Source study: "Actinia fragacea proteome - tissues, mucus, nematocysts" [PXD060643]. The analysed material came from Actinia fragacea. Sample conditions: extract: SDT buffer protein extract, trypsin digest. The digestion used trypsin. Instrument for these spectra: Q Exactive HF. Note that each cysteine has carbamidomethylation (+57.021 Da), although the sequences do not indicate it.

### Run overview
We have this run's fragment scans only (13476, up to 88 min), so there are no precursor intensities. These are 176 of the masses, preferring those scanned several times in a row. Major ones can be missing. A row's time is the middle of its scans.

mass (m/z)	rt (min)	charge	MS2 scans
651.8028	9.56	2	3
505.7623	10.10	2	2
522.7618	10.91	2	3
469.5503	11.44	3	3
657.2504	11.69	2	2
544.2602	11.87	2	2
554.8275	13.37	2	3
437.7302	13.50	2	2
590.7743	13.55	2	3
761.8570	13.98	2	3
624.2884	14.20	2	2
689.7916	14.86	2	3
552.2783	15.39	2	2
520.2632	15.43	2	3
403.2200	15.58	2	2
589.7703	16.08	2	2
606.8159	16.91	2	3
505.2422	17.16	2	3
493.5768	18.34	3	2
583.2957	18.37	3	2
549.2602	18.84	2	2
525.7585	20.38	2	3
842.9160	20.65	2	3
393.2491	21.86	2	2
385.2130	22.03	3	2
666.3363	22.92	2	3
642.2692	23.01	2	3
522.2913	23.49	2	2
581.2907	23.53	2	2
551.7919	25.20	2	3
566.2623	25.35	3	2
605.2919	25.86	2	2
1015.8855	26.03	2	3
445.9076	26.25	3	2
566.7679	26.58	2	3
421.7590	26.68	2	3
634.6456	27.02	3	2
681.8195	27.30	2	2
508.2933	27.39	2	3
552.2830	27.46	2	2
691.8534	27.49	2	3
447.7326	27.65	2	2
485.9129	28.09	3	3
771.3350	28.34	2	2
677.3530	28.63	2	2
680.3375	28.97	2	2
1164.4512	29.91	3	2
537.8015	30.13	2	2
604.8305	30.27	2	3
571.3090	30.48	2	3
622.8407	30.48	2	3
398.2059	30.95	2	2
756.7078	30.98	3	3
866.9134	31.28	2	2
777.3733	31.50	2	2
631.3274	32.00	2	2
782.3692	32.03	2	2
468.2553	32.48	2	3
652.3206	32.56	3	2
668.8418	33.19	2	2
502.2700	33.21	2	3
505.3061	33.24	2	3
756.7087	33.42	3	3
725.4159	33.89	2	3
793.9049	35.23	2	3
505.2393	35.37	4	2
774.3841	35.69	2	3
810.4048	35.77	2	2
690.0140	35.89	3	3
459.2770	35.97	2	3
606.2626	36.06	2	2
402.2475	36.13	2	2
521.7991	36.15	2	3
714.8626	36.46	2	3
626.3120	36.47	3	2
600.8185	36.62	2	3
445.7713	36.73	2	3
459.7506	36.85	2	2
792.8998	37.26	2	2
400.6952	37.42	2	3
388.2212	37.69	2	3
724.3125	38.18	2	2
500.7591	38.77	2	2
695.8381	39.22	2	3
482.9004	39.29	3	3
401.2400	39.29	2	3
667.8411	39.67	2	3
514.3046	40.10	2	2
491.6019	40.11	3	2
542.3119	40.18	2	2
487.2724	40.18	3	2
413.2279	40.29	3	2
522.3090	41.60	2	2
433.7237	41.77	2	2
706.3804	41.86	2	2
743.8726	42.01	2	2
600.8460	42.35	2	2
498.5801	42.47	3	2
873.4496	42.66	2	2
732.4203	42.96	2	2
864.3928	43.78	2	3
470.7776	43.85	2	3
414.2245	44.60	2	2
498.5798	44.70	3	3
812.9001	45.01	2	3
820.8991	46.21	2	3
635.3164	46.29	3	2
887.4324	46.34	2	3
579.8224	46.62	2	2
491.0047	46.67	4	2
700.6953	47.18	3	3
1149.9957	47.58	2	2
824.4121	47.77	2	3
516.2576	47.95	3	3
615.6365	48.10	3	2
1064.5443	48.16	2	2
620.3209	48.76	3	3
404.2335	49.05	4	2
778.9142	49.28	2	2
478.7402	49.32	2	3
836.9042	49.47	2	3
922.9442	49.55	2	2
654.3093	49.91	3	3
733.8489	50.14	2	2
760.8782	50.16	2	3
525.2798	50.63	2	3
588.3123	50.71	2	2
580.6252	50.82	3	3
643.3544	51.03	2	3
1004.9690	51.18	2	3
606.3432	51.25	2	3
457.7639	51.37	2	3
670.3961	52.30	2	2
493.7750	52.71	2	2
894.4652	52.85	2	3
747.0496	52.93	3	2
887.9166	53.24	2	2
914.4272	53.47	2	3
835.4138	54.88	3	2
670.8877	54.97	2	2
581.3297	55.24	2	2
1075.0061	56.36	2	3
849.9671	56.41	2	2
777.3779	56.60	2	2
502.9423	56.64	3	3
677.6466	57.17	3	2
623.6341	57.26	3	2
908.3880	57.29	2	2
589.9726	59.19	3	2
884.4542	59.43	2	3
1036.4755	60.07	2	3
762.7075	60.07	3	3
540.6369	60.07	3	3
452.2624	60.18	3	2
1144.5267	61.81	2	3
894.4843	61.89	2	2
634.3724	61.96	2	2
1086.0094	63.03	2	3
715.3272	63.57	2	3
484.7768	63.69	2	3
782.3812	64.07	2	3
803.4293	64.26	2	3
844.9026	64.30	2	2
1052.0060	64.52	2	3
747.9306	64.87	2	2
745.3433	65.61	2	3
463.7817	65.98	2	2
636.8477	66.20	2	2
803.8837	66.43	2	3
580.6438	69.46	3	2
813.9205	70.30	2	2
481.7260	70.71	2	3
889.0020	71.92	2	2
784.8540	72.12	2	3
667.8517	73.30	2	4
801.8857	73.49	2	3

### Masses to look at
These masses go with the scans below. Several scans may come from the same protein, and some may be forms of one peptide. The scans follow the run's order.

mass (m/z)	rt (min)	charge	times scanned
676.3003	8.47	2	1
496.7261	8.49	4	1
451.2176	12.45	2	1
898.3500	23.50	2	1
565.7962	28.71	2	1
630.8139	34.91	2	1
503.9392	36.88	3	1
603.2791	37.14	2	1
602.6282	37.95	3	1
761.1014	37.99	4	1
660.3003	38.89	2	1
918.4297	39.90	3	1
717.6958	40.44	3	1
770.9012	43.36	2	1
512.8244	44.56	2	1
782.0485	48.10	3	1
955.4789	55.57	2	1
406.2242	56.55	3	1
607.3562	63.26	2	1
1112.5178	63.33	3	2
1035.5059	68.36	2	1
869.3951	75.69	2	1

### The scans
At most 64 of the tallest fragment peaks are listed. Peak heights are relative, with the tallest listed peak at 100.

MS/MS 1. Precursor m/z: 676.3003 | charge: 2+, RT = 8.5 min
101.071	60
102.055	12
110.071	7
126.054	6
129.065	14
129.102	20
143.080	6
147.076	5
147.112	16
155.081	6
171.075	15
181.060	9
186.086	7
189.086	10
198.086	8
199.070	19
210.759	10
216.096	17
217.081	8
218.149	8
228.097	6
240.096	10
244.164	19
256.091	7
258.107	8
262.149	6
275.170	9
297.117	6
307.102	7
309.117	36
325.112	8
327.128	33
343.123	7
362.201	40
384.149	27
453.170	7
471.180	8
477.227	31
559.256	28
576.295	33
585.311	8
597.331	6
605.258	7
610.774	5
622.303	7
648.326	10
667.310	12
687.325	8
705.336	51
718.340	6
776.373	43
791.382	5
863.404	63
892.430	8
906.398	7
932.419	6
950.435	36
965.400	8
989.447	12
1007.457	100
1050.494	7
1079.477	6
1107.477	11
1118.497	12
Peak assignments: 101.071 = immonium Q, 102.055 = a1, 129.065 = internal GA, 129.102 = y1-H2O, 147.112 = y1, 186.086 = internal QG, 189.086 = a2, 198.086 = internal SQ-H2O, 199.070 = b2-H2O, 216.096 = internal SQ, 217.081 = b2, 218.149 = y2, 275.170 = y3, 327.128 = b3-H2O, 362.201 = y4, 384.149 = b4-H2O, 471.180 = b5-H2O, 477.227 = y5, 559.256 = y12-H2O 2+, 576.295 = y6, 687.325 = y7-H2O, 705.336 = y7, 776.373 = y8, 863.404 = y9, 932.419 = y10-H2O, 950.435 = y10, 989.447 = y11-H2O, 1007.457 = y11, 1118.497 = y12-NH3
Hits:
1) ESQGSSAEVDSGAK: confident, 99%

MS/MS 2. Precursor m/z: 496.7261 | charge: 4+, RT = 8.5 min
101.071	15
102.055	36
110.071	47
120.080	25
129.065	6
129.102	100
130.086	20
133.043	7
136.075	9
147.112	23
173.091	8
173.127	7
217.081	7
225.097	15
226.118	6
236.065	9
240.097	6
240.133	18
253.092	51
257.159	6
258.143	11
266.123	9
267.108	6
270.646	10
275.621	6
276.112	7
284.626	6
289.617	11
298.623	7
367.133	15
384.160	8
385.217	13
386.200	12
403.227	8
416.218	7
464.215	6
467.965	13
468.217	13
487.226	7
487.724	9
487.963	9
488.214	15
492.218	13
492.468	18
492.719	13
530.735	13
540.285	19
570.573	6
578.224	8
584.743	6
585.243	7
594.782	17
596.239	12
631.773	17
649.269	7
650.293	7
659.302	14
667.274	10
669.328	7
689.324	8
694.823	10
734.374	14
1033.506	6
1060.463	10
Peak assignments: 101.071 = immonium Q, 102.055 = immonium E, 110.071 = immonium H, 120.080 = immonium F, 129.102 = y1-H2O, 130.086 = y1-NH3, 147.112 = y1, 173.091 = internal TA, 225.097 = a2, 253.092 = b2, 257.159 = y2-H2O, 258.143 = y2-NH3, 266.123 = internal HQ, 267.108 = internal EH, 270.646 = y4 2+, 289.617 = b5-H2O 2+, 298.623 = b5 2+, 367.133 = b3, 385.217 = y3-H2O, 386.200 = y3-NH3, 403.227 = y3, 464.215 = y7-H2O 2+, 467.965 = y15 4+, 468.217 = y15 4+ iso1, 492.218 = parent-H2O 4+, 492.468 = parent-NH3 4+, 492.719 = parent-NH3 4+ iso1, 530.735 = y8 2+, 540.285 = y4, 570.573 = b14 3+, 578.224 = b5-H2O, 584.743 = b10 2+, 585.243 = b10 2+ iso1, 594.782 = y9 2+, 596.239 = b5, 649.269 = b6-H2O, 650.293 = y10-H2O 2+, 659.302 = y10 2+, 667.274 = b6, 669.328 = y5, 694.823 = y11 2+, 1060.463 = y8
Hits:
1) DHNQTAEKDEFEHQQK: confident, 99%

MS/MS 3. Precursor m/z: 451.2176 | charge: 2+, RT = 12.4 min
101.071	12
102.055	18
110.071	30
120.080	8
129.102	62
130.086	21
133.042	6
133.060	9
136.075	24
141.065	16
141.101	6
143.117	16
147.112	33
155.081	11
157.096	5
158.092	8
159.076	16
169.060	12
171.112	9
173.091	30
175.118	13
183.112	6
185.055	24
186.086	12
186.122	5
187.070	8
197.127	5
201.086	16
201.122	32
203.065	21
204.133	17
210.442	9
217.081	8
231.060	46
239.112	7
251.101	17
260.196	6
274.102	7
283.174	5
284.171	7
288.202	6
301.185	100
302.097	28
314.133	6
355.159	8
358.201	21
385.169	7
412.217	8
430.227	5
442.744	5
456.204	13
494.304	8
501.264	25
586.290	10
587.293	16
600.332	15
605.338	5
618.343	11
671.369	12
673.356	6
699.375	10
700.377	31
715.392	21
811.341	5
Peak assignments: 102.055 = immonium E, 129.102 = y1-H2O, 130.086 = y1-NH3, 147.112 = y1, 186.122 = y2-H2O, 203.065 = a2, 204.133 = y2, 231.060 = b2, 274.102 = a3, 283.174 = y3-H2O, 301.185 = y3, 302.097 = b3, 355.159 = internal AEPG, 412.217 = y4-H2O, 430.227 = y4, 501.264 = y5, 600.332 = y6, 671.369 = y7
Hits:
1) DDAVAEPGK: confident, 99%

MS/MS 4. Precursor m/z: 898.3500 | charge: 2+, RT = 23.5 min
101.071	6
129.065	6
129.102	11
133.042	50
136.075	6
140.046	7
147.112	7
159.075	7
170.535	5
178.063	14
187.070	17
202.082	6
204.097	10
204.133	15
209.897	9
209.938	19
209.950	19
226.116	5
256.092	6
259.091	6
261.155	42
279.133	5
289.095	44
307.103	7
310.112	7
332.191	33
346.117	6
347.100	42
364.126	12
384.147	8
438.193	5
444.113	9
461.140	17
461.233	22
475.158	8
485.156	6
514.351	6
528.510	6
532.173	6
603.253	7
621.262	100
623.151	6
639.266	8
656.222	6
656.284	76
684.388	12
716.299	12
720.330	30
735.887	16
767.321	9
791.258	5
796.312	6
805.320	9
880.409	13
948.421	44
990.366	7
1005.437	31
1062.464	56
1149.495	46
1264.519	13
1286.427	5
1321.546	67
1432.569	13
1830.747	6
Peak assignments: 101.071 = immonium Q, 129.065 = internal AG, 129.102 = y1-H2O, 133.042 = immonium C(cam), 147.112 = y1, 159.075 = a2, 187.070 = b2, 202.082 = internal SGG, 204.133 = y2, 261.155 = y3, 289.095 = internal CQ, 332.191 = y4, 346.117 = internal CQG, 347.100 = b3, 461.140 = internal CQGD, 461.233 = y5, 475.158 = b4, 603.253 = y6-H2O, 621.262 = y6, 716.299 = y15-H2O 2+, 720.330 = y7, 791.258 = b8, 796.312 = y16-H2O 2+, 805.320 = y16 2+, 948.421 = y9, 1005.437 = y10, 1062.464 = y11, 1149.495 = y12, 1264.519 = y13, 1321.546 = y14, 1432.569 = y15-NH3
Hits:
1) DACQGDSGGPMVCEAGGK: probable, 90%

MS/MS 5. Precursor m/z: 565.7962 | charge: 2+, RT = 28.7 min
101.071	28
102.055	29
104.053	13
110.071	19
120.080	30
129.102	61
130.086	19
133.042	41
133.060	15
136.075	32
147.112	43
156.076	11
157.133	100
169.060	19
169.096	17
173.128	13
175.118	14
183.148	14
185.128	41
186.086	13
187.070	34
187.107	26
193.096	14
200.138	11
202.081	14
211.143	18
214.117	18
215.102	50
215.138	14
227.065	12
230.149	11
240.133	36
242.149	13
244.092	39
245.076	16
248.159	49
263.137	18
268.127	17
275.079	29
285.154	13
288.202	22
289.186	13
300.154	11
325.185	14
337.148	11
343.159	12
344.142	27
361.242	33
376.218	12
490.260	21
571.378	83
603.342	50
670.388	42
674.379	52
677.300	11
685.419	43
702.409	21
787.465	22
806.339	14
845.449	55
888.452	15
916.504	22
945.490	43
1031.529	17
Peak assignments: 102.055 = a1, 129.102 = y1-H2O, 130.086 = y1-NH3, 133.042 = immonium C(cam), 147.112 = y1, 169.060 = b2-H2O, 187.070 = b2, 230.149 = y2-H2O, 248.159 = y2, 268.127 = b3-H2O, 325.185 = internal NPI, 361.242 = y3, 571.378 = y5, 685.419 = y6, 845.449 = y7
Hits:
1) EGVCNPIITK: confident, 99%

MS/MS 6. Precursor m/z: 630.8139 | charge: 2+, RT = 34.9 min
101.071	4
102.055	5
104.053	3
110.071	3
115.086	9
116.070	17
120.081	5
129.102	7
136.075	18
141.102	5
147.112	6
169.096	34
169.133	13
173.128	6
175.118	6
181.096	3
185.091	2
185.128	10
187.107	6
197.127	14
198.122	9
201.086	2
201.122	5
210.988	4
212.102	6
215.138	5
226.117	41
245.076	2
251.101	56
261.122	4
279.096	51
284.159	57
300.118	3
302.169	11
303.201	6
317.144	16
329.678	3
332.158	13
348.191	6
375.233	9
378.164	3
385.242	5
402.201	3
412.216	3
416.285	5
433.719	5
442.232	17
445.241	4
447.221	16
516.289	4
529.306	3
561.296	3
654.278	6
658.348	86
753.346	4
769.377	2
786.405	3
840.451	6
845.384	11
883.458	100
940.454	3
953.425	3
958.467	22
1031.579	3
Peak assignments: 101.071 = immonium Q, 136.075 = immonium Y, 141.102 = internal PA-CO, 169.096 = internal PA, 169.133 = internal VP-CO, 173.128 = internal VT-CO, 175.118 = y1, 197.127 = internal VP, 198.122 = internal PQ-CO, 201.122 = internal VT, 226.117 = internal PQ, 251.101 = a2, 279.096 = b2, 329.678 = y6 2+, 375.233 = y3, 378.164 = b3, 433.719 = y8-NH3 2+, 442.232 = y8 2+, 561.296 = y5, 658.348 = y6, 753.346 = b7-H2O, 769.377 = y7-NH3, 786.405 = y7, 883.458 = y8
Hits:
1) DYVPQPADVTR: confident, 99%

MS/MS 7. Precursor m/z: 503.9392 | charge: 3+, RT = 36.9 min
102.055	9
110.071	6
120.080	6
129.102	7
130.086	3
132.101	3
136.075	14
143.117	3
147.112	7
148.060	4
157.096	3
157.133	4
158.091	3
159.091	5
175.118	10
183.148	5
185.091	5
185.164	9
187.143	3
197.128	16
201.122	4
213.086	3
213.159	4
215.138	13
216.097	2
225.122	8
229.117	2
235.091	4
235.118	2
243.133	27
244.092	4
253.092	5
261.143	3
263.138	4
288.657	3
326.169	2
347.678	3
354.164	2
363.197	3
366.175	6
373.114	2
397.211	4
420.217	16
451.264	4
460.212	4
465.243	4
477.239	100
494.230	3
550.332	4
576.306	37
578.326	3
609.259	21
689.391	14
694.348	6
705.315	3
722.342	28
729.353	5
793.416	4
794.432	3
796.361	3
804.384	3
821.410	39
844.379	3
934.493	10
Peak assignments: 102.055 = immonium E, 110.071 = immonium H, 129.102 = internal VG-CO, 157.096 = internal VG, 158.091 = y1-NH3, 175.118 = y1, 185.164 = internal IV-CO, 201.122 = internal DI-CO, 213.159 = internal IV, 215.138 = internal EI-CO, 216.097 = a2, 225.122 = internal EI-H2O, 229.117 = internal DI, 243.133 = internal EI, 244.092 = b2, 253.092 = internal HD, 288.657 = y6 2+, 363.197 = y3, 366.175 = internal IHD, 420.217 = y4, 460.212 = y5-NH3, 465.243 = internal HDIV, 477.239 = y5, 494.230 = b4, 576.306 = y6, 609.259 = b5, 689.391 = y7, 694.348 = a6, 705.315 = b6-NH3, 722.342 = b6, 793.416 = a7, 804.384 = b7-NH3, 821.410 = b7, 934.493 = b8
Hits:
1) NEIHDIVLVGGSTR: confident, 99%

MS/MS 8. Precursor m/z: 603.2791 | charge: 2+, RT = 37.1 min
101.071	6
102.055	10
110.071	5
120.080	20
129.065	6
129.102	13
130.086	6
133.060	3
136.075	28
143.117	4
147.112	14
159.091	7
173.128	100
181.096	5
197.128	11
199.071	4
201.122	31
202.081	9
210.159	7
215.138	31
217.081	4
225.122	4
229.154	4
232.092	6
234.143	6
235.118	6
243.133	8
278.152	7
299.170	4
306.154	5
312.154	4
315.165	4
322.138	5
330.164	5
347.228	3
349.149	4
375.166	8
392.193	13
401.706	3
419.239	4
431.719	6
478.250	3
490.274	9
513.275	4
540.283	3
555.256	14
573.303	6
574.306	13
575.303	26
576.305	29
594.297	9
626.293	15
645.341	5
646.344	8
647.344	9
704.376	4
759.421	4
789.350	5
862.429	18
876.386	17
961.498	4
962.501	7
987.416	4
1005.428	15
Peak assignments: 102.055 = immonium E, 129.102 = y1-H2O, 130.086 = y1-NH3, 136.075 = immonium Y, 147.112 = y1, 173.128 = a2, 199.071 = internal ES-H2O, 201.122 = b2, 215.138 = internal LE-CO, 217.081 = internal ES, 225.122 = internal LE-H2O, 243.133 = internal LE, 278.152 = y2, 312.154 = b3-H2O, 322.138 = internal SYA, 330.164 = b3, 349.149 = internal AYN, 375.166 = y3-NH3, 392.193 = y3, 555.256 = y4, 626.293 = y5, 789.350 = y6, 876.386 = y7, 987.416 = y8-H2O, 1005.428 = y8
Hits:
1) SLESYAYNMK: confident, 99%

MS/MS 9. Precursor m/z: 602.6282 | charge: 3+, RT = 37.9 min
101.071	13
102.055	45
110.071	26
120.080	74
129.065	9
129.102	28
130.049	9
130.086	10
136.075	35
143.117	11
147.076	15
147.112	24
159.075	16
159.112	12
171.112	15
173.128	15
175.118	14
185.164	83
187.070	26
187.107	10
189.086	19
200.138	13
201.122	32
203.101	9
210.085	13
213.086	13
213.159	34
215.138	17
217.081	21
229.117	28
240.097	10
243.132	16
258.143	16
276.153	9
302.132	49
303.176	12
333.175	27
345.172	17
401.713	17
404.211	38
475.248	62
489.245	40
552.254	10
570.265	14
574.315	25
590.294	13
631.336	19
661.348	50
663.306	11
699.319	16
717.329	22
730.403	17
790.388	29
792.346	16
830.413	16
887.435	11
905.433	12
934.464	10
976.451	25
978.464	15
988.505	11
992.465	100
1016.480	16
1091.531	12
Peak assignments: 102.055 = immonium E, 110.071 = immonium H, 120.080 = immonium F, 129.102 = y1-H2O, 130.086 = y1-NH3, 147.112 = y1, 258.143 = y2-H2O, 276.153 = y2, 333.175 = y3, 404.211 = y4, 475.248 = y5, 552.254 = b5-H2O, 570.265 = b5, 574.315 = y6, 661.348 = y7, 699.319 = b6-H2O, 717.329 = b6, 790.388 = y8, 830.413 = b7, 887.435 = b8, 976.451 = y10, 1016.480 = b9
Hits:
1) FPTHSFIGEESVAAGEK: confident, 99%

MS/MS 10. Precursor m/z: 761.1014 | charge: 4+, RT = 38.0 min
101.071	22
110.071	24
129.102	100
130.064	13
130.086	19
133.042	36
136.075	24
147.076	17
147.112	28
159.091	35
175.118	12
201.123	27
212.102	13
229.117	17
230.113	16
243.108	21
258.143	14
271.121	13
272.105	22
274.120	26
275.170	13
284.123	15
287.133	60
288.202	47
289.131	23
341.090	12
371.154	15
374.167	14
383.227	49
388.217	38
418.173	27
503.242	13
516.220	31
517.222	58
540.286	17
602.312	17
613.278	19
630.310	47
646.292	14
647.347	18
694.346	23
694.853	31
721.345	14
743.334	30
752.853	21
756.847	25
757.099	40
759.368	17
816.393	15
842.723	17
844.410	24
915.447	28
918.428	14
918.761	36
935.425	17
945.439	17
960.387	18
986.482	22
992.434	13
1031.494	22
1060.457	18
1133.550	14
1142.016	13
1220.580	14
Against scan 2, this peptide measures about 1057.50 Da heavier. Recurring here: scan 2's y1, y4 and y8.
Peak assignments: 101.071 = immonium Q, 110.071 = immonium H, 129.102 = y1-H2O, 130.086 = y1-NH3, 133.042 = a1, 147.112 = y1, 159.091 = immonium W, 258.143 = y2-NH3, 271.121 = b2-H2O, 272.105 = b2-NH3, 275.170 = y2, 289.131 = b2, 418.173 = b3, 540.286 = y4, 756.847 = parent-NH3 4+, 757.099 = parent-NH3 4+ iso1, 759.368 = b6, 816.393 = y6, 918.428 = y22 3+, 918.761 = y22 3+ iso1, 945.439 = b7, 992.434 = y16 2+, 1060.457 = y8, 1142.016 = y18 2+
Hits:
1) CKEVIEWLDHNQTAEKDEFEHQQK: probable, 90%

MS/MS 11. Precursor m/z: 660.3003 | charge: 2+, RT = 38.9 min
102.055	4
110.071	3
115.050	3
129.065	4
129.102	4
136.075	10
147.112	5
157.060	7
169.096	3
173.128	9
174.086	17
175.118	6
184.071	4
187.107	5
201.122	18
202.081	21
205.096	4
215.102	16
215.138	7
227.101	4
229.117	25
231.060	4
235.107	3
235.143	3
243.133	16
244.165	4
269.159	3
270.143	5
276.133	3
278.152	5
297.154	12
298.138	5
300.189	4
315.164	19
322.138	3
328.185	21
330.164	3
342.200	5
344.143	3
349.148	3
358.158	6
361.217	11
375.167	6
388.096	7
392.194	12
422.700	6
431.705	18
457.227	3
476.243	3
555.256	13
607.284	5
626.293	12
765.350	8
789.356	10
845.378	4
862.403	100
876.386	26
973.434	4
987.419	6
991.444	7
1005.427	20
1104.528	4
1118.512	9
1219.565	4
Against scan 8, this peptide measures about 114.04 Da heavier. The peaks in common include that scan's y1, y2, y3, y4, y5, y6, y7 and y8. Moved by the same mass: that scan's b2 to 315.164 (b3 here).
Peak assignments: 102.055 = immonium E, 129.102 = y1-H2O, 136.075 = immonium Y, 147.112 = y1, 174.086 = a2, 184.071 = b2-H2O, 202.081 = b2, 278.152 = y2, 297.154 = b3-H2O, 298.138 = b3-NH3, 315.164 = b3, 322.138 = internal SYA, 330.164 = internal SLE, 349.148 = internal AYN, 375.167 = y3-NH3, 392.194 = y3, 555.256 = y4, 626.293 = y5, 789.356 = y6, 876.386 = y7, 987.419 = y8-H2O, 1005.427 = y8, 1118.512 = y9
Hits:
1) NSLESYAYNMK: confident, 99%

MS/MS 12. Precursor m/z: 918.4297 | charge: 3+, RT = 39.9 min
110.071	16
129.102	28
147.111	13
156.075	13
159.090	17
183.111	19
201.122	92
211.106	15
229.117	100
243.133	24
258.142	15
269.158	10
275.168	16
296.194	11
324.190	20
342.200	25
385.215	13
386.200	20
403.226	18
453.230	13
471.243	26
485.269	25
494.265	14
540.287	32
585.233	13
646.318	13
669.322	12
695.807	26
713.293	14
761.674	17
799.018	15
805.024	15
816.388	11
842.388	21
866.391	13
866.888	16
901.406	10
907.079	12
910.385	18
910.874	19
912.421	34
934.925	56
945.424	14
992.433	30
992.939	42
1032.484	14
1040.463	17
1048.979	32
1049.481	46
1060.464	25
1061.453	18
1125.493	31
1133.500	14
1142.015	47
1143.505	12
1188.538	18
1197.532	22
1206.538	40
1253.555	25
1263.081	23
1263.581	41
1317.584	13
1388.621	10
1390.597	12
Against scan 10, the neutral mass is about 288.11 Da lighter. Recurring here: scan 10's y1, y2, y4, y6, y8, y16 2+ and y18 2+.
Peak assignments: 110.071 = immonium H, 129.102 = y1-H2O, 147.111 = y1, 159.090 = immonium W, 201.122 = a2, 211.106 = b2-H2O, 229.117 = b2, 243.133 = internal IE, 258.142 = y2-NH3, 275.168 = y2, 324.190 = b3-H2O, 342.200 = b3, 385.215 = y3-H2O, 386.200 = y3-NH3, 403.226 = y3, 453.230 = b4-H2O, 471.243 = b4, 540.287 = y4, 669.322 = y5, 816.388 = y6, 842.388 = y20 3+, 866.391 = y14 2+, 866.888 = y14 2+ iso1, 912.421 = parent-H2O 3+, 934.925 = y15 2+, 945.424 = y7, 992.433 = y16 2+, 992.939 = y16 2+ iso1, 1040.463 = y17-NH3 2+, 1048.979 = y17 2+, 1049.481 = y17 2+ iso1, 1060.464 = y8, 1133.500 = y18-NH3 2+, 1142.015 = y18 2+, 1188.538 = y9, 1197.532 = y19-H2O 2+, 1206.538 = y19 2+, 1263.081 = y20 2+, 1263.581 = y20 2+ iso1, 1317.584 = y10, 1388.621 = y11
Hits:
1) EVIEWLDHNQTAEKDEFEHQQK: confident, 99%

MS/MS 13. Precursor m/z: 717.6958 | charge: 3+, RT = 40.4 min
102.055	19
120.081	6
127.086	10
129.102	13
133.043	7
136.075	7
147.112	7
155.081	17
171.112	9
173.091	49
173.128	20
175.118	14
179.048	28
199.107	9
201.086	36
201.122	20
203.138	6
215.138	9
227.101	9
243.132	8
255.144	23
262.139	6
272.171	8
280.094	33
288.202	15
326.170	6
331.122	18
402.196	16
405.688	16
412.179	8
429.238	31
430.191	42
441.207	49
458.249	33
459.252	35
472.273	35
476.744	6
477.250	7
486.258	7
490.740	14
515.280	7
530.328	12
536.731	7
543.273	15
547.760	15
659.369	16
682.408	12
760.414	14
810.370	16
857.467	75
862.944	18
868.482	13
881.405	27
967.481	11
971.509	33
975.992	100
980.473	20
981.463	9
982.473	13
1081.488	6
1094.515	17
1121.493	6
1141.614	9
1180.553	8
Peak assignments: 102.055 = immonium E, 171.112 = internal AV, 173.091 = a2, 175.118 = y1, 199.107 = internal PT, 201.086 = b2, 215.138 = internal EL-CO, 227.101 = internal EP, 243.132 = internal EL, 288.202 = y2, 412.179 = internal PQDA, 429.238 = y7 2+, 477.250 = y8-H2O 2+, 486.258 = y8 2+, 530.328 = y4, 659.369 = y5, 760.414 = y6, 857.467 = y7, 862.944 = y15 2+, 967.481 = y17-NH3 2+, 971.509 = y8, 975.992 = y17 2+, 1081.488 = b10, 1141.614 = y10, 1180.553 = b11
Hits:
1) AEPESRPQDAVNPTELELR: confident, 99%

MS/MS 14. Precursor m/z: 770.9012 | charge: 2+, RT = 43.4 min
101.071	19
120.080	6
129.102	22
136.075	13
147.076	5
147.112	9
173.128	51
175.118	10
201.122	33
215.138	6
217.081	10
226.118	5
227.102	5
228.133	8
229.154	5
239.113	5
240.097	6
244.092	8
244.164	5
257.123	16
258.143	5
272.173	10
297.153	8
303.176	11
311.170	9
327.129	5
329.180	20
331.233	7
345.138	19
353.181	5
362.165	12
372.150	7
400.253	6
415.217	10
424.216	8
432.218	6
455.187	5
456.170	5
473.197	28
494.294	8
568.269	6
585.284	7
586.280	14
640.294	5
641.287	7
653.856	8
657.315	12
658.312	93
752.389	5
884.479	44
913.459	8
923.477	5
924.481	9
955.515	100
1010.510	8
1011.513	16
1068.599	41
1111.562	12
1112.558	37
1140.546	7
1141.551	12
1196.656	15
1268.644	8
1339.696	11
Peak assignments: 101.071 = immonium Q, 175.118 = y1, 217.081 = b2, 227.102 = internal PE, 244.092 = internal DQ, 257.123 = internal QQ, 303.176 = y2, 327.129 = b3-H2O, 345.138 = b3, 372.150 = internal DQQ, 432.218 = y3, 455.187 = b4-H2O, 456.170 = b4-NH3, 473.197 = b4, 568.269 = b5-H2O, 586.280 = b5, 640.294 = b6-NH3, 641.287 = y5-NH3, 653.856 = y11-H2O 2+, 657.315 = b6, 658.312 = y5, 752.389 = b7-H2O, 884.479 = y7, 955.515 = y8, 1068.599 = y9, 1196.656 = y10
Hits:
1) TDQQIALLPEEQR: confident, 99%

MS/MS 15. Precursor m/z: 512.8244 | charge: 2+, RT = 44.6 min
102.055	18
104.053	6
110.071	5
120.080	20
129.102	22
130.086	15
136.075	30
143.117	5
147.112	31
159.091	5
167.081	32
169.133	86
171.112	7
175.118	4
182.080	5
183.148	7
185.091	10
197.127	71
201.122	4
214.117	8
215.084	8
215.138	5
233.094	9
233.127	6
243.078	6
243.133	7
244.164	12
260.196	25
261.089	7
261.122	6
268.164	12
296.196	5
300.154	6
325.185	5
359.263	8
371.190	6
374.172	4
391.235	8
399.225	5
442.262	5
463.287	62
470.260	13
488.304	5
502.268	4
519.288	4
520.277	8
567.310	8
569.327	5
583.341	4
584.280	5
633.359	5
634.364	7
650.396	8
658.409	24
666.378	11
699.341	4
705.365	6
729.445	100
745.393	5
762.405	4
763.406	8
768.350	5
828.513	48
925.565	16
Peak assignments: 102.055 = immonium E, 129.102 = y1-H2O, 130.086 = y1-NH3, 143.117 = internal VA-CO, 147.112 = y1, 169.133 = a2, 171.112 = internal VA, 197.127 = b2, 215.138 = internal IE-CO, 243.133 = internal IE, 260.196 = y2, 268.164 = internal PVA, 296.196 = b3, 300.154 = internal GIE, 325.185 = internal PVAG, 359.263 = y3, 371.190 = internal AGIE, 463.287 = y9 2+, 488.304 = y4, 567.310 = internal PVAGIE, 658.409 = y6, 666.378 = b7, 729.445 = y7, 828.513 = y8, 925.565 = y9
Hits:
1) VPVAGIEVLK: confident, 99%
Another precursor seems to contribute: EMEIEMLK (2+, m/z 511.75): 261.089 = b2, 391.235 = y3, 520.277 = y4, 633.359 = y5, 762.405 = y6

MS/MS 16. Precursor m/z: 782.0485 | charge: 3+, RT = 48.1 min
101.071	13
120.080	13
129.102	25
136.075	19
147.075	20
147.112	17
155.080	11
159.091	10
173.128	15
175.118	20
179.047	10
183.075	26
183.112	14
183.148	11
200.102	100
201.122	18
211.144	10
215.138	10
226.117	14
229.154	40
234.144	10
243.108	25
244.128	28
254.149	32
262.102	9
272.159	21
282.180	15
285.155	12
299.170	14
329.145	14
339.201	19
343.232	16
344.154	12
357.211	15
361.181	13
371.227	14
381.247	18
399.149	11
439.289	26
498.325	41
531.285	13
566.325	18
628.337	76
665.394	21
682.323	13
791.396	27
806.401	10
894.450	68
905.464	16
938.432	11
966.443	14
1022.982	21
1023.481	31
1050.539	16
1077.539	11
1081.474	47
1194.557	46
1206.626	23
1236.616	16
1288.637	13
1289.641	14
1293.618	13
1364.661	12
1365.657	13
Peak assignments: no assignments
Hits: unassigned
Seems to contain ions of: KDLYANTVLSGGSTM[Oxidation]YPGIADR (3+, m/z 782.39): 175.118 = y1, 244.128 = b2, 357.211 = b3, 361.181 = y3, 531.285 = y5, 628.337 = y6, 806.401 = b7

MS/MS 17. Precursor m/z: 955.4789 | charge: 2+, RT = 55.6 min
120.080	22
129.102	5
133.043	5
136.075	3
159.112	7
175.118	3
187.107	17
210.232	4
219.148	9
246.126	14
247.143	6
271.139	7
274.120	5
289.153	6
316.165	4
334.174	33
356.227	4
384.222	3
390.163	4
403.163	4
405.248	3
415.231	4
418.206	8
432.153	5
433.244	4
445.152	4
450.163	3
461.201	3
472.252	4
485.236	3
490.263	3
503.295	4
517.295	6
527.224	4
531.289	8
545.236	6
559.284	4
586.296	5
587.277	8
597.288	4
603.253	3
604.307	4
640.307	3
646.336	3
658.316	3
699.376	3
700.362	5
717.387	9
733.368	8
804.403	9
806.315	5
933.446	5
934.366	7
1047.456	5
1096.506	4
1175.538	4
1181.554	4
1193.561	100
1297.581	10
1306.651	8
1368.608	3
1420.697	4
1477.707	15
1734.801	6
Peak assignments: 120.080 = immonium F, 129.102 = y1-H2O, 136.075 = immonium Y, 159.112 = a2, 187.107 = b2, 219.148 = internal VF-CO, 247.143 = internal VF, 271.139 = internal VGN, 316.165 = b3-H2O, 334.174 = b3, 384.222 = internal VGNI, 390.163 = internal PYE, 405.248 = a4, 415.231 = b4-H2O, 418.206 = internal FVGN, 433.244 = b4, 461.201 = internal PYEA, 472.252 = b5-H2O, 490.263 = b5, 517.295 = y4, 586.296 = b6-H2O, 587.277 = b6-NH3, 597.288 = y10 2+, 604.307 = b6, 646.336 = y5, 699.376 = b7-H2O, 700.362 = b7-NH3, 717.387 = b7, 733.368 = y6, 804.403 = y7, 933.446 = y8, 1096.506 = y9, 1175.538 = y10-H2O, 1193.561 = y10, 1306.651 = y11, 1420.697 = y12, 1477.707 = y13
Hits:
1) SVFVGNIPYEASEEQLK: confident, 99%

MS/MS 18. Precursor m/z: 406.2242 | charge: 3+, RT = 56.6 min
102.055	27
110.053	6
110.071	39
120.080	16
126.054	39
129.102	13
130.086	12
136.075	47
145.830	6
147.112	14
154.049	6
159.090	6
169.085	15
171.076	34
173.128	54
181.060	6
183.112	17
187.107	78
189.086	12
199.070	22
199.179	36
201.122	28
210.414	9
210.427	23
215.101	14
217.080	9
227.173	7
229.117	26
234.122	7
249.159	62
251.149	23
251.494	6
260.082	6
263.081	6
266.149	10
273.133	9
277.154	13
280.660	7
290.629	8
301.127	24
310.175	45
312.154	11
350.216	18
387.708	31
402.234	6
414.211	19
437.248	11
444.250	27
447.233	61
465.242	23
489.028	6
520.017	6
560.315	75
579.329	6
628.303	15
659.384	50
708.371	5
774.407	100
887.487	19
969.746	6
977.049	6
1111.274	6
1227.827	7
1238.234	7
Peak assignments: 102.055 = a1, 110.071 = immonium H, 129.102 = y1-H2O, 130.086 = y1-NH3, 136.075 = immonium Y, 147.112 = y1, 173.128 = internal SL-CO, 183.112 = internal SL-H2O, 187.107 = internal DV-CO, 189.086 = a2, 199.070 = b2-H2O, 199.179 = internal LL-CO, 201.122 = internal SL, 215.101 = internal DV, 217.080 = b2, 227.173 = internal LL, 229.117 = internal LD, 251.149 = internal LH, 273.133 = internal HY-CO, 280.660 = y4 2+, 301.127 = internal HY, 310.175 = y2, 312.154 = b3-H2O, 350.216 = internal VLH, 387.708 = y6 2+, 414.211 = internal LHY, 444.250 = y7 2+, 447.233 = y3, 465.242 = internal DVLH, 560.315 = y4, 659.384 = y5, 774.407 = y6, 887.487 = y7
Hits:
1) ESLLDVLHYK: confident, 99%

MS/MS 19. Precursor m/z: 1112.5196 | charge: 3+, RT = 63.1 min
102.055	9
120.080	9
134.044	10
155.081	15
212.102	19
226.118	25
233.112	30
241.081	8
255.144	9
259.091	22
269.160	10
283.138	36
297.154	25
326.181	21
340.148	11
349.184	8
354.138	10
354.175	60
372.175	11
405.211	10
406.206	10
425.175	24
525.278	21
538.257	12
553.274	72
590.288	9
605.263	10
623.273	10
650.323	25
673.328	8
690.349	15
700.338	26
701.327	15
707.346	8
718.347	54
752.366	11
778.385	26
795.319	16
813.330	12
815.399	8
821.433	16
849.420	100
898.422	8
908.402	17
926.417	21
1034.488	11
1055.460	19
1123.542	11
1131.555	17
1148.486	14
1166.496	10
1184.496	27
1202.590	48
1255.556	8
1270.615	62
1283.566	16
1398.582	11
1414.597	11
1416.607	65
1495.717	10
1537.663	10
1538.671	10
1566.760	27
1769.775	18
Peak assignments: 102.055 = immonium E, 120.080 = immonium F, 134.044 = y1, 212.102 = internal PGG, 226.118 = internal GAP, 233.112 = y2, 283.138 = internal GGAP, 297.154 = internal PGAA, 349.184 = internal PPPG, 354.175 = internal PGGAA, 372.175 = internal IEE, 405.211 = b3, 406.206 = internal PPPGG, 553.274 = internal PPPGGF, 590.288 = b6, 690.349 = a8, 700.338 = b8-H2O, 701.327 = b8-NH3, 718.347 = b8, 815.399 = b9, 1123.542 = b13, 1270.615 = b14, 1398.582 = y15-H2O, 1416.607 = y15, 1495.717 = b17, 1566.760 = b18, 1769.775 = y20
Hits:
1) LYQGAGGAPPPGGFPGAAPGGAAPGDGGSSGPTIEEVD: probable, 90%

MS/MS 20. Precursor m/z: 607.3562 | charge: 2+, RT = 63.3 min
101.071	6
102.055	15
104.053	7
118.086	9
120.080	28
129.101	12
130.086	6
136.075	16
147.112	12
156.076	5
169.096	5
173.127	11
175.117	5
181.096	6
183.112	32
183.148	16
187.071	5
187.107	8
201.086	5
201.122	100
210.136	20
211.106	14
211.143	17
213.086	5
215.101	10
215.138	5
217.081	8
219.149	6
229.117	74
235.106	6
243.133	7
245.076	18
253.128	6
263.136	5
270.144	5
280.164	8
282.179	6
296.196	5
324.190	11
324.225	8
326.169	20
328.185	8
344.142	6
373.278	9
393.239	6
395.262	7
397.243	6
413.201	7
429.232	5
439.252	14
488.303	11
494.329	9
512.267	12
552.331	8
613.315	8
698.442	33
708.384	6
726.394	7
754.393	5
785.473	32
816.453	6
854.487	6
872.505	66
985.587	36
Peak assignments: 102.055 = a1, 129.101 = y1-H2O, 130.086 = y1-NH3, 147.112 = y1, 183.148 = internal PI-CO, 201.122 = a2, 211.106 = b2-H2O, 211.143 = internal PI, 229.117 = b2, 324.190 = b3-H2O, 326.169 = internal PID, 373.278 = y3, 393.239 = y7 2+, 413.201 = internal SPID, 429.232 = b4, 439.252 = internal PIDL, 488.303 = y4, 613.315 = b6, 698.442 = y6, 708.384 = b7-H2O, 726.394 = b7, 785.473 = y7, 854.487 = y8-H2O, 872.505 = y8, 985.587 = y9
Hits:
1) EVISSPIDLLK: confident, 99%

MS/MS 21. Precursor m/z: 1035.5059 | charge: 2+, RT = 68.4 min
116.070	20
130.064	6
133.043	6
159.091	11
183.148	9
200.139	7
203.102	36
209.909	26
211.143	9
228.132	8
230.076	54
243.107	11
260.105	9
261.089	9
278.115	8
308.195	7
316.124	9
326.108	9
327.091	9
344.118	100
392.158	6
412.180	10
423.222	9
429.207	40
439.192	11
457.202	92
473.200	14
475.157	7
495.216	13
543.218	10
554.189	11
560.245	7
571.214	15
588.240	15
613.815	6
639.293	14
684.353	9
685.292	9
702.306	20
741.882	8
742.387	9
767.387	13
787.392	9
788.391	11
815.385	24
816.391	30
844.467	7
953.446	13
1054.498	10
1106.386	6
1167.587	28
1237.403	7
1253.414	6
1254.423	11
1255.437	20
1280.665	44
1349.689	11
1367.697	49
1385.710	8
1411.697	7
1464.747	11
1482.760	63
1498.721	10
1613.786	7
Peak assignments: 116.070 = y1, 183.148 = internal PL-CO, 200.139 = internal NI-CO, 203.102 = y2, 211.143 = internal PL, 228.132 = internal NI, 230.076 = b2, 308.195 = internal PPL, 316.124 = a3, 326.108 = b3-H2O, 327.091 = b3-NH3, 344.118 = b3, 423.222 = internal PPLD, 429.207 = a4, 439.192 = b4-H2O, 457.202 = b4, 560.245 = a5, 571.214 = b5-NH3, 588.240 = b5, 639.293 = internal PPLDTD, 684.353 = y13-H2O 2+, 685.292 = b6, 741.882 = y14 2+, 742.387 = y14 2+ iso1, 844.467 = y8, 1367.697 = y13-H2O, 1385.710 = y13, 1464.747 = y14-H2O, 1482.760 = y14, 1613.786 = y15
Hits:
1) DNNIMPPLDTDKGETLLSP: probable, 90%

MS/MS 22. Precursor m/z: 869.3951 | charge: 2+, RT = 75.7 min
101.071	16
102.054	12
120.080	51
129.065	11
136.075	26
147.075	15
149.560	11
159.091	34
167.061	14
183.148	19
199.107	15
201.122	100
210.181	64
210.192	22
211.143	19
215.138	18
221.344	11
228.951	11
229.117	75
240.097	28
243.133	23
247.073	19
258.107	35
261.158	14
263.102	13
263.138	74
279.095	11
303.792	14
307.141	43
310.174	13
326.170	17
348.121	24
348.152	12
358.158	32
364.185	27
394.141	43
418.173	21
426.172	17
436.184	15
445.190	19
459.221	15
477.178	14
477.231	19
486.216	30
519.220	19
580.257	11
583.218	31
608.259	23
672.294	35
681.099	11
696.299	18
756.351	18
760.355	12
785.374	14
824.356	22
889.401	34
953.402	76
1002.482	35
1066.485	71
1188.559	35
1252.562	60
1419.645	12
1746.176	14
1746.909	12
Peak assignments: 101.071 = immonium Q, 102.054 = immonium E, 159.091 = immonium W, 201.122 = a2, 229.117 = b2, 307.141 = y2, 358.158 = b3, 418.173 = y3-H2O, 436.184 = y3, 486.216 = b4, 519.220 = y4-CH4SO, 583.218 = y4, 672.294 = b5, 696.299 = y5, 760.355 = y6-CH4SO, 785.374 = b6, 824.356 = y6, 889.401 = y7-CH4SO, 953.402 = y7, 1002.482 = y8-CH4SO, 1066.485 = y8, 1188.559 = y9-CH4SO, 1252.562 = y9
Hits:
1) DLEQWIEQLM[Oxidation]ECK: confident, 99%

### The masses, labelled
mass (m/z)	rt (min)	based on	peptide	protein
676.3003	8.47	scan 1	ESQGSSAEVDSGAK	Protein polybromo-1-like (A0A6P8IAX4)
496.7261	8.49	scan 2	DHNQTAEKDEFEHQQK	Heat shock cognate 71 kDa protein (A0A6P8HFH9)
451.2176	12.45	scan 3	DDAVAEPGK	Uncharacterized protein LOC116304096 (A0A6P8IR66)
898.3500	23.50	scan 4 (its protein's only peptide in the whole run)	DACQGDSGGPMVCEAGGK	Uncharacterized protein LOC116301615 (A0A6P8IID2) (rests on one peptide)
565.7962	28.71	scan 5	EGVCNPIITK	Heat shock cognate 71 kDa protein (A0A6P8HFH9)
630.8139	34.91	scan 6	DYVPQPADVTR	Tight junction protein ZO-1-like isoform X1 (A0A6P8J083)
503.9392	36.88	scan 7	NEIHDIVLVGGSTR	Heat shock cognate 71 kDa protein (A0A6P8HFH9)
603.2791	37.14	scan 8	SLESYAYNMK	Heat shock cognate 71 kDa protein (A0A6P8HFH9)
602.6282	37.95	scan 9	FPTHSFIGEESVAAGEK	Inositol-1-monophosphatase (A0A6P8I709)
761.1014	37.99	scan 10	CKEVIEWLDHNQTAEKDEFEHQQK	Heat shock cognate 71 kDa protein (A0A6P8HFH9)
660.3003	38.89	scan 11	NSLESYAYNMK	Heat shock cognate 71 kDa protein (A0A6P8HFH9)
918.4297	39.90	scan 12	EVIEWLDHNQTAEKDEFEHQQK	Heat shock cognate 71 kDa protein (A0A6P8HFH9)
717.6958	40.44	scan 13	AEPESRPQDAVNPTELELR	Tight junction protein ZO-1-like isoform X1 (A0A6P8J083)
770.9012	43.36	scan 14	TDQQIALLPEEQR	Cleavage stimulation factor subunit 2-like (A0A6P8H9K7)
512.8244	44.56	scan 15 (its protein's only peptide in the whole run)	VPVAGIEVLK	Uncharacterized protein LOC116300933 (A0A6P8IGG1) (rests on one peptide)
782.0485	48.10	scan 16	unassigned	-
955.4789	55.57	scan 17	SVFVGNIPYEASEEQLK	Cleavage stimulation factor subunit 2-like (A0A6P8H9K7)
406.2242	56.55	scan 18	ESLLDVLHYK	Tight junction protein ZO-1-like isoform X1 (A0A6P8J083)
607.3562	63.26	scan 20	EVISSPIDLLK	Protein polybromo-1-like (A0A6P8IAX4)
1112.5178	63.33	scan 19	LYQGAGGAPPPGGFPGAAPGGAAPGDGGSSGPTIEEVD	Heat shock cognate 71 kDa protein (A0A6P8HFH9)
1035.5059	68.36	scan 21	DNNIMPPLDTDKGETLLSP	Tight junction protein ZO-1-like isoform X1 (A0A6P8J083)
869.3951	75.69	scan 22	DLEQWIEQLM[Oxidation]ECK	Serine/threonine-protein phosphatase (A0A6P8J538)

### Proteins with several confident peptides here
- Scans 1 and 20: 2 peptides of Protein polybromo-1-like (LOC116298179, A0A6P8IAX4, Actinia tenebrosa). These scans cover residues 7-20 and 92-102 of its 1867 residues.
- Scans 2, 5, 7, 8, 10, 11, 12 and 19: 8 peptides of Heat shock cognate 71 kDa protein (LOC116288647, A0A6P8HFH9, Actinia tenebrosa). These scans cover residues 329-342, 540-550, 574-597 and 600-647 of its 647 residues.
- Scans 6, 13, 18 and 21: 4 peptides of Tight junction protein ZO-1-like isoform X1 (LOC116307187, A0A6P8J083, Actinia tenebrosa). These scans cover residues 56-65, 594-604, 1255-1273 and 1596-1614 of its 1685 residues.
- Scans 14 and 17: 2 peptides of Cleavage stimulation factor subunit 2-like (LOC116286964, A0A6P8H9K7, Actinia tenebrosa). These scans cover residues 29-45 and 487-499 of its 513 residues.